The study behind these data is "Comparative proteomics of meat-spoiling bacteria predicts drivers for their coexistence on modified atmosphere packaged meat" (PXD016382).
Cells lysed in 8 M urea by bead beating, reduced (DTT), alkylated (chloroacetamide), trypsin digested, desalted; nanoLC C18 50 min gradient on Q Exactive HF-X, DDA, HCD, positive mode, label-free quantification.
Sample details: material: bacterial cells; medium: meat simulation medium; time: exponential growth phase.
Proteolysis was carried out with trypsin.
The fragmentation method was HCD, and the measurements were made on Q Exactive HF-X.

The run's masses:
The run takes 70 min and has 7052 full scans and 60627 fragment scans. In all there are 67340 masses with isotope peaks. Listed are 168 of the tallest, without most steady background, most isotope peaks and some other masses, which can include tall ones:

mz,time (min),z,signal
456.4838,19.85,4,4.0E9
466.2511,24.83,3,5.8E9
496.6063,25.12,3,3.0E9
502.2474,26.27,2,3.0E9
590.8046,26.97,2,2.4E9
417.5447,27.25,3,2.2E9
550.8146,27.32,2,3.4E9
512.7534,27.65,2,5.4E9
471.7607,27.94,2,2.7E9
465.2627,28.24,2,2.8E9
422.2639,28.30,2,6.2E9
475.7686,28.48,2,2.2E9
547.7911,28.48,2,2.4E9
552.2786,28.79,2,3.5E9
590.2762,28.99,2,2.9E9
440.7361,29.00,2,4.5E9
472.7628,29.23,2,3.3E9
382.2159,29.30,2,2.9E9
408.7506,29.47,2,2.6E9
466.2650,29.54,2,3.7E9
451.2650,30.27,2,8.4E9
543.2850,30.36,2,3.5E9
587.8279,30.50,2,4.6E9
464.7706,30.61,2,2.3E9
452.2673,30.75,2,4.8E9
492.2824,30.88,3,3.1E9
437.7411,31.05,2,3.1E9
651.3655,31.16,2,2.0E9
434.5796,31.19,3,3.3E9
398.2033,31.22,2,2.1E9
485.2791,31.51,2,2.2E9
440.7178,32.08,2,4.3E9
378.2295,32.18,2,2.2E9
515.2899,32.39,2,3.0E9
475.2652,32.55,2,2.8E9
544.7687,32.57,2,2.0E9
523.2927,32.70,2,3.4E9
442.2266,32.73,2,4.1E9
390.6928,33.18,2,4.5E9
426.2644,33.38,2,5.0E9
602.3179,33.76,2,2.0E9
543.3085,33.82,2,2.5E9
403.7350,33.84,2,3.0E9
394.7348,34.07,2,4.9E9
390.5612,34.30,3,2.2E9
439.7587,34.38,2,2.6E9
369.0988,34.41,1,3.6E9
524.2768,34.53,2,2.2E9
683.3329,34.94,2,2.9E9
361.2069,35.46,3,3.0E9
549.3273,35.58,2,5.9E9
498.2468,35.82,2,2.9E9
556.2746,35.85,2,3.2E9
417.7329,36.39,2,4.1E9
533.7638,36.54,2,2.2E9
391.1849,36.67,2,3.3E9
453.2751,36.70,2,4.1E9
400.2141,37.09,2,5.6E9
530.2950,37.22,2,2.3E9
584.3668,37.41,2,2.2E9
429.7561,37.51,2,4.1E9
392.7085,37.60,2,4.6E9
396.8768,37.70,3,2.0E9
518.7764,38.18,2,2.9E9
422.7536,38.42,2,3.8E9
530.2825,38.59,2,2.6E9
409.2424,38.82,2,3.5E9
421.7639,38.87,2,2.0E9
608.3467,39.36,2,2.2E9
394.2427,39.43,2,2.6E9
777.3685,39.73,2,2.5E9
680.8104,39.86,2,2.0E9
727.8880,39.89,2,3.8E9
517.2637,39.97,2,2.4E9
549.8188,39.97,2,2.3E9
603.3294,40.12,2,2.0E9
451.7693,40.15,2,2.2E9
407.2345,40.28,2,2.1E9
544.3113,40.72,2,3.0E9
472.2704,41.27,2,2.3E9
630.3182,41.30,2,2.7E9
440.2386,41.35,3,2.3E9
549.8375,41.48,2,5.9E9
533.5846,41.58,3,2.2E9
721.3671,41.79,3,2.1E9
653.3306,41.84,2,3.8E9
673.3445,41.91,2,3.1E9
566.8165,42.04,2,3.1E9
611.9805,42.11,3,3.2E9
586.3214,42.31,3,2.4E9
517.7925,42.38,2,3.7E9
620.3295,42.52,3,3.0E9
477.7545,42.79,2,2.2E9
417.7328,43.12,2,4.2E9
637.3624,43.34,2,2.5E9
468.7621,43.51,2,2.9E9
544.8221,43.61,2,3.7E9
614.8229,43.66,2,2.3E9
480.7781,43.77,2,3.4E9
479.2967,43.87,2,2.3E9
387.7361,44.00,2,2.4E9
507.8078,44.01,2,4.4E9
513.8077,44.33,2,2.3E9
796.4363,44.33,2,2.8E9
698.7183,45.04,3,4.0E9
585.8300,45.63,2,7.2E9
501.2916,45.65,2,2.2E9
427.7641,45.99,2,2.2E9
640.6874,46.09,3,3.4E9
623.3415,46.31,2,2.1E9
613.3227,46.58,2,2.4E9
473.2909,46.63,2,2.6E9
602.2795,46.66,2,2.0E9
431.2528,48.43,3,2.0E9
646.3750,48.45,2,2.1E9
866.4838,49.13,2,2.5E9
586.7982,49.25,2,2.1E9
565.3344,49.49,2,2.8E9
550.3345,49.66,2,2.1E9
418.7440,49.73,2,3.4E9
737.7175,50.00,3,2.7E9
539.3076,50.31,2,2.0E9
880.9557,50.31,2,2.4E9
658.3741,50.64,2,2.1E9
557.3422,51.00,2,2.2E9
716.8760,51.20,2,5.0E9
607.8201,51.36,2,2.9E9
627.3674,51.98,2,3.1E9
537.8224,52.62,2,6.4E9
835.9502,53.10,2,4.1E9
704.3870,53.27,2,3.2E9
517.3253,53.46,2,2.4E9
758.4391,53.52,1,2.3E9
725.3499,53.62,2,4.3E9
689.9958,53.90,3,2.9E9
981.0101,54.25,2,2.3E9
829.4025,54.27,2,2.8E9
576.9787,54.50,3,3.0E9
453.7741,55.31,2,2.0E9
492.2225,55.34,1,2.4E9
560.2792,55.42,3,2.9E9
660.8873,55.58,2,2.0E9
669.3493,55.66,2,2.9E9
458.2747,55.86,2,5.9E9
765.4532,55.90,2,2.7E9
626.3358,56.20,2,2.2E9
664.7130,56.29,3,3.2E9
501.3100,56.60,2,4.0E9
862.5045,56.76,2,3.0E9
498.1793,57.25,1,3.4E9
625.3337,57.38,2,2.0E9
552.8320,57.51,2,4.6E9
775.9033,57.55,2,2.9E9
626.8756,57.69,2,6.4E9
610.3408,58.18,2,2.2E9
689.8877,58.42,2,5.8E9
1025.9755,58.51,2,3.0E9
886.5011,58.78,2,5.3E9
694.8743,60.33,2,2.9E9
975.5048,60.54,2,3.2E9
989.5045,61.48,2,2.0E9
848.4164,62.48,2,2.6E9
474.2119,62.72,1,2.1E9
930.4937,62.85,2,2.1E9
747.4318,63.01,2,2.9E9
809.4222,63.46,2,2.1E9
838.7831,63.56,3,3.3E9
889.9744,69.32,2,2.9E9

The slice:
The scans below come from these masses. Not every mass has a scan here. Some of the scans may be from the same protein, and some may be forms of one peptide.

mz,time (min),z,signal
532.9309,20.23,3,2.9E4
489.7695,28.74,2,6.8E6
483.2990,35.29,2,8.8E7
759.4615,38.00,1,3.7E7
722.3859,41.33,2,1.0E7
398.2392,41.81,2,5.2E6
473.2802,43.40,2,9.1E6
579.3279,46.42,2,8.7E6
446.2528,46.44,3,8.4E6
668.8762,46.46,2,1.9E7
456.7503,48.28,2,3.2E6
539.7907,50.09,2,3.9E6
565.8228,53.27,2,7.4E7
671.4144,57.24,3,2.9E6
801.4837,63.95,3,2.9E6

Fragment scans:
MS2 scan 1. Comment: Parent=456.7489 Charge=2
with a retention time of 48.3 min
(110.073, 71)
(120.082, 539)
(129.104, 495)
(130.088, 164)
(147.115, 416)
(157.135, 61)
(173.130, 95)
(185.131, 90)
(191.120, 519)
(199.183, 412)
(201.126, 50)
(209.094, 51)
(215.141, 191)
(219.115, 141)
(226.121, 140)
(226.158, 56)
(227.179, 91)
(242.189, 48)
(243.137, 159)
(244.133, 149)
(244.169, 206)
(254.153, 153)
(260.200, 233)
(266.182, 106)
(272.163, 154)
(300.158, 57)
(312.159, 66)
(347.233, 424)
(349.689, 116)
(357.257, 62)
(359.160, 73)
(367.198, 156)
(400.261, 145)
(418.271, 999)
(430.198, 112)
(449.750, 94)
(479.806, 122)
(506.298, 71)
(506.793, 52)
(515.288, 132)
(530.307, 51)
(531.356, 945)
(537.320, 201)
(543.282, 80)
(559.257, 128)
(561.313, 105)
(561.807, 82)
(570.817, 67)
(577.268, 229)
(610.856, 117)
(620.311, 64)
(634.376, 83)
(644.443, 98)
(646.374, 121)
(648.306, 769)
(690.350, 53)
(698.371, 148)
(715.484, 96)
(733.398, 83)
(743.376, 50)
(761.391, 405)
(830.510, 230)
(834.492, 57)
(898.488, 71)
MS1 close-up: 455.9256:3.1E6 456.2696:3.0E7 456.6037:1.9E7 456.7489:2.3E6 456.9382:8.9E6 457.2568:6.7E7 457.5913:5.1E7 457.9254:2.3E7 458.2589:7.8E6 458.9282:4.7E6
Ions assigned: nothing assigned
Putative IDs: unidentified

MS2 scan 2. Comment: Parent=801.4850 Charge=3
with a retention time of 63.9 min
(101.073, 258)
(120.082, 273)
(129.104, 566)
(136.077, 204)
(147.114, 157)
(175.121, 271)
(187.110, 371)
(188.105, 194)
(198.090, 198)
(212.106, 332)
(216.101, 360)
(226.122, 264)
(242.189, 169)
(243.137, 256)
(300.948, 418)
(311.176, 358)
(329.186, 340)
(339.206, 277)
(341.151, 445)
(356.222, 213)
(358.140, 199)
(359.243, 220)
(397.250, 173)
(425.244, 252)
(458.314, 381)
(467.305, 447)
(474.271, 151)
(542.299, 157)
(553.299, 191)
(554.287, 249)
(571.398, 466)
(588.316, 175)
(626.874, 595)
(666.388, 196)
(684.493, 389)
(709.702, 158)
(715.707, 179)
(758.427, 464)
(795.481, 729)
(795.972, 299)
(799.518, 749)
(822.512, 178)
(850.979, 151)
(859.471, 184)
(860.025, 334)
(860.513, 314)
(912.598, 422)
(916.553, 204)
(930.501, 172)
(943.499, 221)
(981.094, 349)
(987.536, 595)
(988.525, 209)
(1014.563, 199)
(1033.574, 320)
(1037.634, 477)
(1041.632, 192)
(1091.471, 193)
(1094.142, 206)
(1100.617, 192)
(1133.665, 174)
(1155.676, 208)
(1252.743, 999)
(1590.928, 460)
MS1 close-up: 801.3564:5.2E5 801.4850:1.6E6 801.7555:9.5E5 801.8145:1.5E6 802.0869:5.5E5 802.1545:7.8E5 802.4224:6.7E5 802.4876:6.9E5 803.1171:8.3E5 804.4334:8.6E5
Ions assigned:
ion	m/z
a1	101.073
y1	175.121
a2	188.105
b2-H2O	198.090
internal PN	212.106
b2	216.101
internal PQ	226.122
internal LK	242.189
internal LE	243.137
b3-H2O	311.176
b3	329.186
internal PQL	339.206
internal PNE	341.151
internal ILE	356.222
y3	359.243
b4-NH3	425.244
y4	458.314
internal LKPQ	467.305
b5-H2O	553.299
b5-NH3	554.287
y5	571.398
y11 2+	626.874
b6-H2O	666.388
y6	684.493
p-H2O 3+	795.481
y14 2+	795.972
y7	799.518
b15-H2O 2+	850.979
y15 2+	860.025
y8	912.598
y16 2+	916.553
y17 2+	981.094
y18 2+	1037.634
y9	1041.632
b10-NH3	1133.665
y10	1155.676
y11	1252.743
y14	1590.928
Putative IDs:
  QSILELKPQLPNELDILVIAR	near certain
From: Ribonuclease P protein component (rnpA, A0AB35FYM7)

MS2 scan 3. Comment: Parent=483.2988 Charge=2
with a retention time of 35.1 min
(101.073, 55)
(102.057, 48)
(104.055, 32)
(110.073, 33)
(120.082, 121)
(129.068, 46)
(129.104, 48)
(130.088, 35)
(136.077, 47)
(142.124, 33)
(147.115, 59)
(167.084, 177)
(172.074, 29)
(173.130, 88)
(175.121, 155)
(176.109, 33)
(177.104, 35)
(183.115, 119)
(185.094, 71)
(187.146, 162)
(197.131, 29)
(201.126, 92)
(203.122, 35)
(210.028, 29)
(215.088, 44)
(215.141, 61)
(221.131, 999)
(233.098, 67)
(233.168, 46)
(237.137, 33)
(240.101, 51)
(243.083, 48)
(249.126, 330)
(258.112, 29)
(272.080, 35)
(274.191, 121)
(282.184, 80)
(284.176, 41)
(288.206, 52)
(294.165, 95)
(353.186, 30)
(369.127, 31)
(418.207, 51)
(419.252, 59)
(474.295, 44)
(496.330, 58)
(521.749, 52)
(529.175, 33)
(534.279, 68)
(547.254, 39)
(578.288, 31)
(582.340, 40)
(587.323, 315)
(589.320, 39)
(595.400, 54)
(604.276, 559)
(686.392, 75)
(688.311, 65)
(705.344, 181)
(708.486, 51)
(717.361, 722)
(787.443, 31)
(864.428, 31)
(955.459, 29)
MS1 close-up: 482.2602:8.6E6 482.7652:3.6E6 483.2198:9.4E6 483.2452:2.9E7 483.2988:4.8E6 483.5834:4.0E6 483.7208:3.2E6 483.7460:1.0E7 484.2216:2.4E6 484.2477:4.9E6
Ions assigned:
ion	m/z
Q immonium	101.073
a1	102.057
H immonium	110.073
y1-H2O	129.104
y1-NH3	130.088
y1	147.115
b2-H2O	240.101
b2	258.112
b3-H2O	353.186
p-H2O 2+	474.295
y4	496.330
b5-H2O	589.320
y5	595.400
y6	708.486
Putative IDs:
  EQIVHVLK	very likely
From: Ribonuclease P protein component (rnpA, A0AB35FYM7)
Probable co-eluting peptide: TFLGENER (2+, m/z 483.24): y1 175.121, b2 249.126, y3 418.207, y4 547.254, y5 604.276, y6 717.361, y7 864.428

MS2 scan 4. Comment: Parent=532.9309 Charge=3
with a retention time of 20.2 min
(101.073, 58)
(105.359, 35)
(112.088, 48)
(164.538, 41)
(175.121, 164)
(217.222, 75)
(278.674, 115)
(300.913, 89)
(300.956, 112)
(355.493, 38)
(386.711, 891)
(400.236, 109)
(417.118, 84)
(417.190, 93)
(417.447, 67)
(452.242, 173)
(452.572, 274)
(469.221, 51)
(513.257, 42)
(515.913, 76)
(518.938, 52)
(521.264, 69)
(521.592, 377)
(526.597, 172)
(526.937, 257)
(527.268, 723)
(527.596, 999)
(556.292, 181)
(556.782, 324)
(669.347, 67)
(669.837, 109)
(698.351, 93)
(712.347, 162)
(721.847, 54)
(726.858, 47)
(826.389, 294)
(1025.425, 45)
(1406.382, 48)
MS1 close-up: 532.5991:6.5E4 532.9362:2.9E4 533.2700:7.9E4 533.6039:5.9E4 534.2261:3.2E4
Ions assigned: nothing assigned
Putative IDs: no reliable match

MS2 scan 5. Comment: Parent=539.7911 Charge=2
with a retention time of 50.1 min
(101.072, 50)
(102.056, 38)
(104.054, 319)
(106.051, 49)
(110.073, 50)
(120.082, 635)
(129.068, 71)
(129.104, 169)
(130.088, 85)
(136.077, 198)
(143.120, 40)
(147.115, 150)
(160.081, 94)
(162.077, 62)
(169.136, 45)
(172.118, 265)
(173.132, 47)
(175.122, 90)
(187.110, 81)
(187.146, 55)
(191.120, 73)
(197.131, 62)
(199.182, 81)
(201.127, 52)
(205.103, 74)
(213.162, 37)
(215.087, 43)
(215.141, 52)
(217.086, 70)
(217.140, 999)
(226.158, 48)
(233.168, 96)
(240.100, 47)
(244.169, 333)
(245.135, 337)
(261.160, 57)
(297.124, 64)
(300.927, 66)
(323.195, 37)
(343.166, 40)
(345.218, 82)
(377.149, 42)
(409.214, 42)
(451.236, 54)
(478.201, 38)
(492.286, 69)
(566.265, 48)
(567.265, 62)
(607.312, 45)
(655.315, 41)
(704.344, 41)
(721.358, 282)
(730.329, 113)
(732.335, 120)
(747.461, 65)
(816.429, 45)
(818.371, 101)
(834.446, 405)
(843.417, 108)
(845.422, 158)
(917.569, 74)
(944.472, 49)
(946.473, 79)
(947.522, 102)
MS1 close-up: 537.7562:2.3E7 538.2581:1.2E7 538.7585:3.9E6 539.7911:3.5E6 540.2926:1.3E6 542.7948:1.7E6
Ions assigned:
ion	m/z
M immonium	104.054
F immonium	120.082
y1-H2O	129.104
y1-NH3	130.088
y1	147.115
a2	217.140
y2-H2O	226.158
y2	244.169
b2	245.135
internal IND	343.166
y3	345.218
internal NDF	377.149
y7-NH3 2+	409.214
internal NDFT	478.201
y4	492.286
y5	607.312
y6	721.358
y7-H2O	816.429
y7	834.446
y8	947.522
Putative IDs:
  MLINDFTPK	near certain
From: Uncharacterized protein (KII88_05100, A0AB35FZG9)

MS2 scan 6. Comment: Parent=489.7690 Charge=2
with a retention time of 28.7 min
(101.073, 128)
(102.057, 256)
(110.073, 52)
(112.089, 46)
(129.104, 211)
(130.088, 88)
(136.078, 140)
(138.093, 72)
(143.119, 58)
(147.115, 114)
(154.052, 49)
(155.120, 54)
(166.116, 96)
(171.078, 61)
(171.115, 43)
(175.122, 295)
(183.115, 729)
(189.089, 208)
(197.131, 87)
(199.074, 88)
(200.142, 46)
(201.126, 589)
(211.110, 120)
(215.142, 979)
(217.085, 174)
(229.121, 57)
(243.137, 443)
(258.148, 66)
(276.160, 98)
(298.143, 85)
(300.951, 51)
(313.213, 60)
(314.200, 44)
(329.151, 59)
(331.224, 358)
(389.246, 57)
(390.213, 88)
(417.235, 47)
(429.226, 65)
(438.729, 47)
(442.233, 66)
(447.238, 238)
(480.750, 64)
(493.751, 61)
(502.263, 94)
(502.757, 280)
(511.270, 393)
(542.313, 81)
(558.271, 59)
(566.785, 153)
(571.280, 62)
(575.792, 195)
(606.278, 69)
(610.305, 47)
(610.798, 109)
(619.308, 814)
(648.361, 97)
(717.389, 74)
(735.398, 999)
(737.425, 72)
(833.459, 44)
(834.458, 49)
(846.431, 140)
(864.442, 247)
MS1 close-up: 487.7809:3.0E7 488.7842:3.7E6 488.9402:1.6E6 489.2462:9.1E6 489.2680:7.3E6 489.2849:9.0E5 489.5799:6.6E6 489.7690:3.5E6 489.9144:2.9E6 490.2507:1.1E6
Ions assigned:
ion	m/z
E immonium	102.057
y1-H2O	129.104
y1-NH3	130.088
y1	147.115
a2	215.142
b2	243.137
y2-H2O	258.148
y2	276.160
y3	389.246
p-NH3 2+	480.750
b6-H2O	571.280
y6	648.361
y7-H2O	717.389
y7	735.398
y8-H2O	846.431
y8	864.442
Putative IDs:
  LESGTTLEK via the M+1 peak	near certain
From: DNA repair exonuclease (KIJ07_04445, A0ABS7V2R5)

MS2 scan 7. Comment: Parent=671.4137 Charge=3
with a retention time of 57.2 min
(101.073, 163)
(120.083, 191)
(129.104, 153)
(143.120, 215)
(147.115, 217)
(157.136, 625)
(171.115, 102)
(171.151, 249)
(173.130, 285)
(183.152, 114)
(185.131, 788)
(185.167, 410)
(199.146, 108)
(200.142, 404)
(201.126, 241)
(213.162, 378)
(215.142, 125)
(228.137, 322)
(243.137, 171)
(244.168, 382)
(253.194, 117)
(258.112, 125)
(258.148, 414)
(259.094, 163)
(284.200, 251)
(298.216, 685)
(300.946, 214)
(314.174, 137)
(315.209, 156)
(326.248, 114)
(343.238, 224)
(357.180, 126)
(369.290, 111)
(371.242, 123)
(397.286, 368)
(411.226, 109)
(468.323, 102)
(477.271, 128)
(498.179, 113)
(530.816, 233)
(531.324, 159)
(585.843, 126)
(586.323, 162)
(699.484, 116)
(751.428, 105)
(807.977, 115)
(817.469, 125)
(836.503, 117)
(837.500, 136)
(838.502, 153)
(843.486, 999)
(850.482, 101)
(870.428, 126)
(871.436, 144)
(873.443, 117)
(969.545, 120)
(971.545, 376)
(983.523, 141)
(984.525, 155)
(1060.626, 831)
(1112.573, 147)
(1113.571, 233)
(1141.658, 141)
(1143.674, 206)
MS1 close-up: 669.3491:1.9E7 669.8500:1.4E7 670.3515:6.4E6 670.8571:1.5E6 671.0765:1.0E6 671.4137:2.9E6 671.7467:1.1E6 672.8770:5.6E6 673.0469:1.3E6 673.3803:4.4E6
Ions assigned: nothing assigned
Putative IDs: not identified

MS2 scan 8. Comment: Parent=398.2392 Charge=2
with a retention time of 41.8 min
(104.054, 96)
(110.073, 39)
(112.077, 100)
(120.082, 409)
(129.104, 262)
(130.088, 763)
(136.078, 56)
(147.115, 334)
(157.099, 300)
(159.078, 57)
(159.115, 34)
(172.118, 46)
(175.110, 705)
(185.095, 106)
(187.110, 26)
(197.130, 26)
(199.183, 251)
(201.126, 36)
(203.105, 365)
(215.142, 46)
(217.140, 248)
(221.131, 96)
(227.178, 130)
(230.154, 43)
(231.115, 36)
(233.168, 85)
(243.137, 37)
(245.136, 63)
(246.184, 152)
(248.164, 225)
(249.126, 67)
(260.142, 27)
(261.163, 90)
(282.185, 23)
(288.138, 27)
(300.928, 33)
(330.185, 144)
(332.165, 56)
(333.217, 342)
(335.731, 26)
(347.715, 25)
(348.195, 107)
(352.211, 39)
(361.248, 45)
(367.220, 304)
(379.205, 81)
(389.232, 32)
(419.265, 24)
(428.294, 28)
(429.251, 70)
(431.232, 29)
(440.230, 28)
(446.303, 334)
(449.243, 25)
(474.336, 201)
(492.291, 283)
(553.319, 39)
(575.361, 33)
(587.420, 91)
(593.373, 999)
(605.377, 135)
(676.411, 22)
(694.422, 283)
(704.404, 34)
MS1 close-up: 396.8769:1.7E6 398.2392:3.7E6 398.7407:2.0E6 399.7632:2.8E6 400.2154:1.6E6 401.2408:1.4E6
Ions assigned:
ion	m/z
F immonium	120.082
y1-H2O	129.104
y1-NH3	130.088
y1	147.115
internal SV-CO	159.115
a2	175.110
b2-H2O	185.095
internal SV	187.110
internal LS	201.126
b2	203.105
y4-NH3 2+	215.142
internal TF-CO	221.131
internal TF-H2O	231.115
internal FL-CO	233.168
y2	246.184
internal TF	249.126
internal FL	261.163
internal FLS-H2O	330.185
b3-H2O	332.165
y3	333.217
y6 2+	347.715
internal FLS	348.195
p-H2O 2+	389.232
y4-H2O	428.294
y4	446.303
internal TFLS	449.243
y5-H2O	575.361
y5	593.373
y6-H2O	676.411
y6	694.422
Putative IDs:
  TTFLSVK	near certain
From: DNA repair exonuclease (KIJ07_04445, A0ABS7V2R5)

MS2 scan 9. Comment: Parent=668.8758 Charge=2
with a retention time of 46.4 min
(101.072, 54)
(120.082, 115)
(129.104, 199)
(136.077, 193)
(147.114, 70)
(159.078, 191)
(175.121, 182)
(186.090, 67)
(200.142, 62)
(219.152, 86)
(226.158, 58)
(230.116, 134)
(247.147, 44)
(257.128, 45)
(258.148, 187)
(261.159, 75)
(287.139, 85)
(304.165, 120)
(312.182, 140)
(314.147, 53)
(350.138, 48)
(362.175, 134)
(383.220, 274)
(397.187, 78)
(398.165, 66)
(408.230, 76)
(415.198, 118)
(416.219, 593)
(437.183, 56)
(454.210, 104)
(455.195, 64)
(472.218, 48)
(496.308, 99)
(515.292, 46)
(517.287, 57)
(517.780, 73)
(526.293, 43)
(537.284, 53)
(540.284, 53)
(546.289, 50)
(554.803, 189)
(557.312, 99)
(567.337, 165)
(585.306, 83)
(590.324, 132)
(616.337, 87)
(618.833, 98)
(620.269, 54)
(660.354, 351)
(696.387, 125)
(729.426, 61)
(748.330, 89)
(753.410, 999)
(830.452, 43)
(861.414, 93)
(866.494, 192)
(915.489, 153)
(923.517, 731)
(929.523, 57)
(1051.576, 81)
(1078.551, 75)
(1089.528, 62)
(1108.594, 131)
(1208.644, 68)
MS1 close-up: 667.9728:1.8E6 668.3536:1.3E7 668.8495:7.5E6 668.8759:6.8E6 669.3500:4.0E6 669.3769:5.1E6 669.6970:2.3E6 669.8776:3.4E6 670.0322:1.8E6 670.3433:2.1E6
Ions assigned:
ion	m/z
Q immonium	101.072
F immonium	120.082
y1-H2O	129.104
y1	147.114
b2	226.158
y2	261.159
y3	408.230
b7	830.452
b8	929.523
y10	1208.644
Putative IDs:
  KPTDFQLVFNK	very likely
From: Ribonuclease P protein component (rnpA, A0AB35FYM7)
Probable co-eluting peptide: VFDIIQSDENR (2+, m/z 668.34): y1 175.121, b2 247.147, b3 362.175, y5 620.269, y6 748.330, y7 861.414, y9 1089.528

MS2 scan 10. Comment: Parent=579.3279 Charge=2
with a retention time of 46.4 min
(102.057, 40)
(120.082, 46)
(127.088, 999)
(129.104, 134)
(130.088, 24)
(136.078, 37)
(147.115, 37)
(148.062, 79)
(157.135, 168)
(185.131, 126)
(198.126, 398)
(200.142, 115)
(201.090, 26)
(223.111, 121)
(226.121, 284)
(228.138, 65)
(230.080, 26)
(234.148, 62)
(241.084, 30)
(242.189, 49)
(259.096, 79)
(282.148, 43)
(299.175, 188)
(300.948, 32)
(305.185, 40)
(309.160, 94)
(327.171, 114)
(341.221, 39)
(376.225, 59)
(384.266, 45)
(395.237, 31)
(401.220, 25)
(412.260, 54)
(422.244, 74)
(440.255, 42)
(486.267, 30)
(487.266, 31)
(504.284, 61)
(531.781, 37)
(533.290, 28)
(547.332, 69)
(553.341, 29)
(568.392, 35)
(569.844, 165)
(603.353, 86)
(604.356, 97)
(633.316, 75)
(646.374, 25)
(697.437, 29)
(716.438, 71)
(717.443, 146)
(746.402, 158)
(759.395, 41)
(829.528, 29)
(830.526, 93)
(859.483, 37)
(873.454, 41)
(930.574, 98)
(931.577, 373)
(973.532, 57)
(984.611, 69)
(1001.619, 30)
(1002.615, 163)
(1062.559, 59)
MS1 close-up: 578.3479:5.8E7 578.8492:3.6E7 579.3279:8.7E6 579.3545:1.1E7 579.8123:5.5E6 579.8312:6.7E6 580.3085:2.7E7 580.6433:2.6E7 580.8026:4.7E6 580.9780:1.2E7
Ions assigned:
ion	m/z
E immonium	102.057
y1	148.062
a2	157.135
b2	185.131
y2-H2O	259.096
b3-NH3	282.148
b3	299.175
a4	384.266
b4-NH3	395.237
b4	412.260
y8 2+	487.266
y5	633.316
y6	746.402
y7	859.483
y8	973.532
Putative IDs:
  LANILKVEEE	very likely
From: Ribonuclease P protein component (rnpA, A0AB35FYM7)

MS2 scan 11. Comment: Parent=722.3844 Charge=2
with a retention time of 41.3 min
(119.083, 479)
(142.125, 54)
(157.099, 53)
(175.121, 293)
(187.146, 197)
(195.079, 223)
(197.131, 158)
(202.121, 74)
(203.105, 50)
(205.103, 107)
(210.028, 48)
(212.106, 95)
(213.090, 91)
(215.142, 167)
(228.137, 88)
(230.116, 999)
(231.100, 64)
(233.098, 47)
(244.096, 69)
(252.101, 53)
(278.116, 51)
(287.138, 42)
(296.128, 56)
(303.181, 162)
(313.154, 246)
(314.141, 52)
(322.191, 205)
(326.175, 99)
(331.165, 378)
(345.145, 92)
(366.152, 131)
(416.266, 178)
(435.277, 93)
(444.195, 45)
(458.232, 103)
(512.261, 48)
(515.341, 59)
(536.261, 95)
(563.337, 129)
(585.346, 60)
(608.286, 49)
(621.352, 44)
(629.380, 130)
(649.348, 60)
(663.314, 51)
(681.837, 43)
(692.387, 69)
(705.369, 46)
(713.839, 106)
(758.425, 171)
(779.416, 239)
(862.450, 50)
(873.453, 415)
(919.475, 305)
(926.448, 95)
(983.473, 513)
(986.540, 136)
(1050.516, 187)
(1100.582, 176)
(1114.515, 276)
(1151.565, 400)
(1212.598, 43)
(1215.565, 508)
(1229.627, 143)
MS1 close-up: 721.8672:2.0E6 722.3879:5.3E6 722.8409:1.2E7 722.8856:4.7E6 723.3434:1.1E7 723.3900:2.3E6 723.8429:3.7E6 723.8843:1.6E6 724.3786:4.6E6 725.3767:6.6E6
Ions assigned:
ion	m/z
y1	175.121
a2	187.146
b2-H2O	197.131
b2	215.142
y2	303.181
internal TAD[Carbamidomethyl]	345.145
y3	416.266
b4	458.232
y4	515.341
y5	629.380
y6	758.425
y7	873.453
y8	986.540
y10-NH3	1212.598
y10	1229.627
Putative IDs:
  ITAD[Carbamidomethyl]LDENVIQR	likely
From: DNA repair exonuclease (KIJ07_04445, A0ABS7V2R5), if the peptide is right

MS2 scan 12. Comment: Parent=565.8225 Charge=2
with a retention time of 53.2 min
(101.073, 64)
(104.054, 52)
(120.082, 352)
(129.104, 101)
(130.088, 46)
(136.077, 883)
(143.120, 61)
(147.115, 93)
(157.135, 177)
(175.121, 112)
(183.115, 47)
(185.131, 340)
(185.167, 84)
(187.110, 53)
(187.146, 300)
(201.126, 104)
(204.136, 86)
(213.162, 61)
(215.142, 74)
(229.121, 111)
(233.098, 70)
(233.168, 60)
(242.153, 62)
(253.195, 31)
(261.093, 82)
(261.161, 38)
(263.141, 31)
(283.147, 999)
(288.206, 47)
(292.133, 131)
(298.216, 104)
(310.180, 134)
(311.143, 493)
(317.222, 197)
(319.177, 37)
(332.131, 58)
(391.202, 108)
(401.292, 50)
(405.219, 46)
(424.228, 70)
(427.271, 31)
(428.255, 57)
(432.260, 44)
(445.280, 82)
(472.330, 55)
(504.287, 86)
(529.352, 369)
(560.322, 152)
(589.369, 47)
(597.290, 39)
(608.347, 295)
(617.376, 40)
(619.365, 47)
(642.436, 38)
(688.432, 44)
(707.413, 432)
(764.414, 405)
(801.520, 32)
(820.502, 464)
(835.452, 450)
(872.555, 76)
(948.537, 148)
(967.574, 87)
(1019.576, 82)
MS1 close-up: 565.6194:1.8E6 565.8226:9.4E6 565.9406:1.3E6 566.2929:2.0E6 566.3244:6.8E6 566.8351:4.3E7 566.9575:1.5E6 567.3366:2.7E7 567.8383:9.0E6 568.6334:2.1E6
Ions assigned:
ion	m/z
Q immonium	101.073
F immonium	120.082
y1-H2O	129.104
y1-NH3	130.088
Y immonium	136.077
y1	147.115
internal IV-CO	185.167
y2-NH3	187.110
y2	204.136
internal IV	213.162
internal FI-CO	233.168
internal QL	242.153
internal FI	261.161
internal VY	263.141
a2	283.147
internal YQ	292.133
b2	311.143
y3	317.222
internal VYQ	391.202
internal YQL	405.219
b3	424.228
y4-H2O	427.271
y4-NH3	428.255
y4	445.280
internal IVYQ	504.287
y5	608.347
y6	707.413
y7	820.502
y8	967.574
Putative IDs:
  YFIVYQLGK	near certain
From: Ribonuclease P protein component (rnpA, A0AB35FYM7)

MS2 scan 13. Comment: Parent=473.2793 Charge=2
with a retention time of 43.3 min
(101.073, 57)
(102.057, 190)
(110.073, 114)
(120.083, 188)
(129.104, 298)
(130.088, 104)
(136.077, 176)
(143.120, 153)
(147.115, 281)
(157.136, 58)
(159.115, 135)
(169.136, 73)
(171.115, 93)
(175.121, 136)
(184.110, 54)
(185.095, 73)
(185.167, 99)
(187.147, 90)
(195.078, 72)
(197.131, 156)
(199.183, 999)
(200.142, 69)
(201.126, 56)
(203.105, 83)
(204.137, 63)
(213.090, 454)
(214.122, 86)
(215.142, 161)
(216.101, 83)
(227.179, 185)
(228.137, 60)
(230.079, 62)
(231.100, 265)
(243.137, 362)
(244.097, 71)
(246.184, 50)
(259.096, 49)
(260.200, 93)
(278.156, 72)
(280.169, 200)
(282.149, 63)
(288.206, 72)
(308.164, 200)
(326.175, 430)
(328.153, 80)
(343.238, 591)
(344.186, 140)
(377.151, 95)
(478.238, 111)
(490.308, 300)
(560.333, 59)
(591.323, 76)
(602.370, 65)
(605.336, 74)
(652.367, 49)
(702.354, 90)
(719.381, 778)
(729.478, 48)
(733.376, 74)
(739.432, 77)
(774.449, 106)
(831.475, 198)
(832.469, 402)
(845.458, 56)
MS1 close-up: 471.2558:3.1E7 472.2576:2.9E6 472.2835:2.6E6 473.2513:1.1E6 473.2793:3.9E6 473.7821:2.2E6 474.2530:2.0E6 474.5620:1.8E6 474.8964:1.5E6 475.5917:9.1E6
Ions assigned:
ion	m/z
F immonium	120.083
y1-H2O	129.104
y1-NH3	130.088
y1	147.115
a2	199.183
b2	227.179
y2	246.184
y3	343.238
internal NDF	377.151
y4	490.308
y5	605.336
y6-NH3	702.354
y6	719.381
y7	832.469
Putative IDs:
  IINDFPVK	near certain
From: DNA repair exonuclease (KIJ07_04445, A0ABS7V2R5)

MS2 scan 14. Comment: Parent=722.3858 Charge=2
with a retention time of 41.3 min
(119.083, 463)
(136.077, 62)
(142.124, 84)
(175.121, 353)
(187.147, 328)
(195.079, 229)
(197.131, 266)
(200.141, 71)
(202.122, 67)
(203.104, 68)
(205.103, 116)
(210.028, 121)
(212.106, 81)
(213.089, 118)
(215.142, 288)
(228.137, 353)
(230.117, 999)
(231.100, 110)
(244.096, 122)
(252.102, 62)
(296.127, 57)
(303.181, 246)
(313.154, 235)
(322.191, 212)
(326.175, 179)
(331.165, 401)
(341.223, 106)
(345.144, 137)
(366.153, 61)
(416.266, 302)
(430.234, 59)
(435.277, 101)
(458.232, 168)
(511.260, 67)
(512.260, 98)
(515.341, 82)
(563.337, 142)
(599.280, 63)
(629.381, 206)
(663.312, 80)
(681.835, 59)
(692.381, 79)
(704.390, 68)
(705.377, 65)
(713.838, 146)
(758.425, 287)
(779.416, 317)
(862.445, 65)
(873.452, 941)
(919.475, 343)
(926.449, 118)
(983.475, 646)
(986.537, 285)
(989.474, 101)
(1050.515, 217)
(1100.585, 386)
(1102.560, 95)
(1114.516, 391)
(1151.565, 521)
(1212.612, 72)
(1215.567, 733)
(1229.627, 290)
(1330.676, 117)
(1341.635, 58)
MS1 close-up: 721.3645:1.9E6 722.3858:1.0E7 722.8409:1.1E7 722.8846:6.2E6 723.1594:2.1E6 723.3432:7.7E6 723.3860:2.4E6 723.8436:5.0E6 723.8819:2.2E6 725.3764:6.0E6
Ions assigned:
ion	m/z
y1	175.121
a2	187.147
b2-H2O	197.131
b2	215.142
y2	303.181
internal VIQ	341.223
internal TAD[Carbamidomethyl]	345.144
y3	416.266
a4	430.234
b4	458.232
y4	515.341
y5	629.381
y6	758.425
y7	873.452
y8	986.537
y10-NH3	1212.612
y10	1229.627
y11	1330.676
Putative IDs:
  ITAD[Carbamidomethyl]LDENVIQR	likely
From: DNA repair exonuclease (KIJ07_04445, A0ABS7V2R5), if the peptide is right

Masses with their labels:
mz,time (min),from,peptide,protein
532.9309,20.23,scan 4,unassigned,-
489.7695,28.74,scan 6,LESGTTLEK via the M+1 peak,DNA repair exonuclease (A0ABS7V2R5)
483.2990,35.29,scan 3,EQIVHVLK,rnpA
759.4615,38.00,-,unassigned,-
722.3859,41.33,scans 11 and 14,ITAD[Carbamidomethyl]LDENVIQR (uncertain),"DNA repair exonuclease (A0ABS7V2R5), if the peptide is right"
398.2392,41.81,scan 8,TTFLSVK,DNA repair exonuclease (A0ABS7V2R5)
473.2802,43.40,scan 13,IINDFPVK,DNA repair exonuclease (A0ABS7V2R5)
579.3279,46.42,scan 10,LANILKVEEE,rnpA
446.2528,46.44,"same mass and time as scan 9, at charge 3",KPTDFQLVFNK,rnpA
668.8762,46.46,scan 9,KPTDFQLVFNK,rnpA
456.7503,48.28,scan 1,unassigned,-
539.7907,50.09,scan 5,MLINDFTPK,Uncharacterized protein (A0AB35FZG9)
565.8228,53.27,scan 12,YFIVYQLGK,rnpA
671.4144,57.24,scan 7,unassigned,-
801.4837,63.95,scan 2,QSILELKPQLPNELDILVIAR,rnpA

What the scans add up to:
- Scans 2, 3, 9, 10 and 12: 5 peptides of Ribonuclease P protein component (rnpA, A0AB35FYM7). These scans cover residues 9-19, 27-35, 66-86 and 99-116 of its 116 residues.
- Scans 6, 8 and 13: 3 peptides of DNA repair exonuclease (KIJ07_04445, A0ABS7V2R5). These scans cover residues 146-153, 275-281 and 294-302 of its 387 residues. Scans 11 and 14 may belong here too.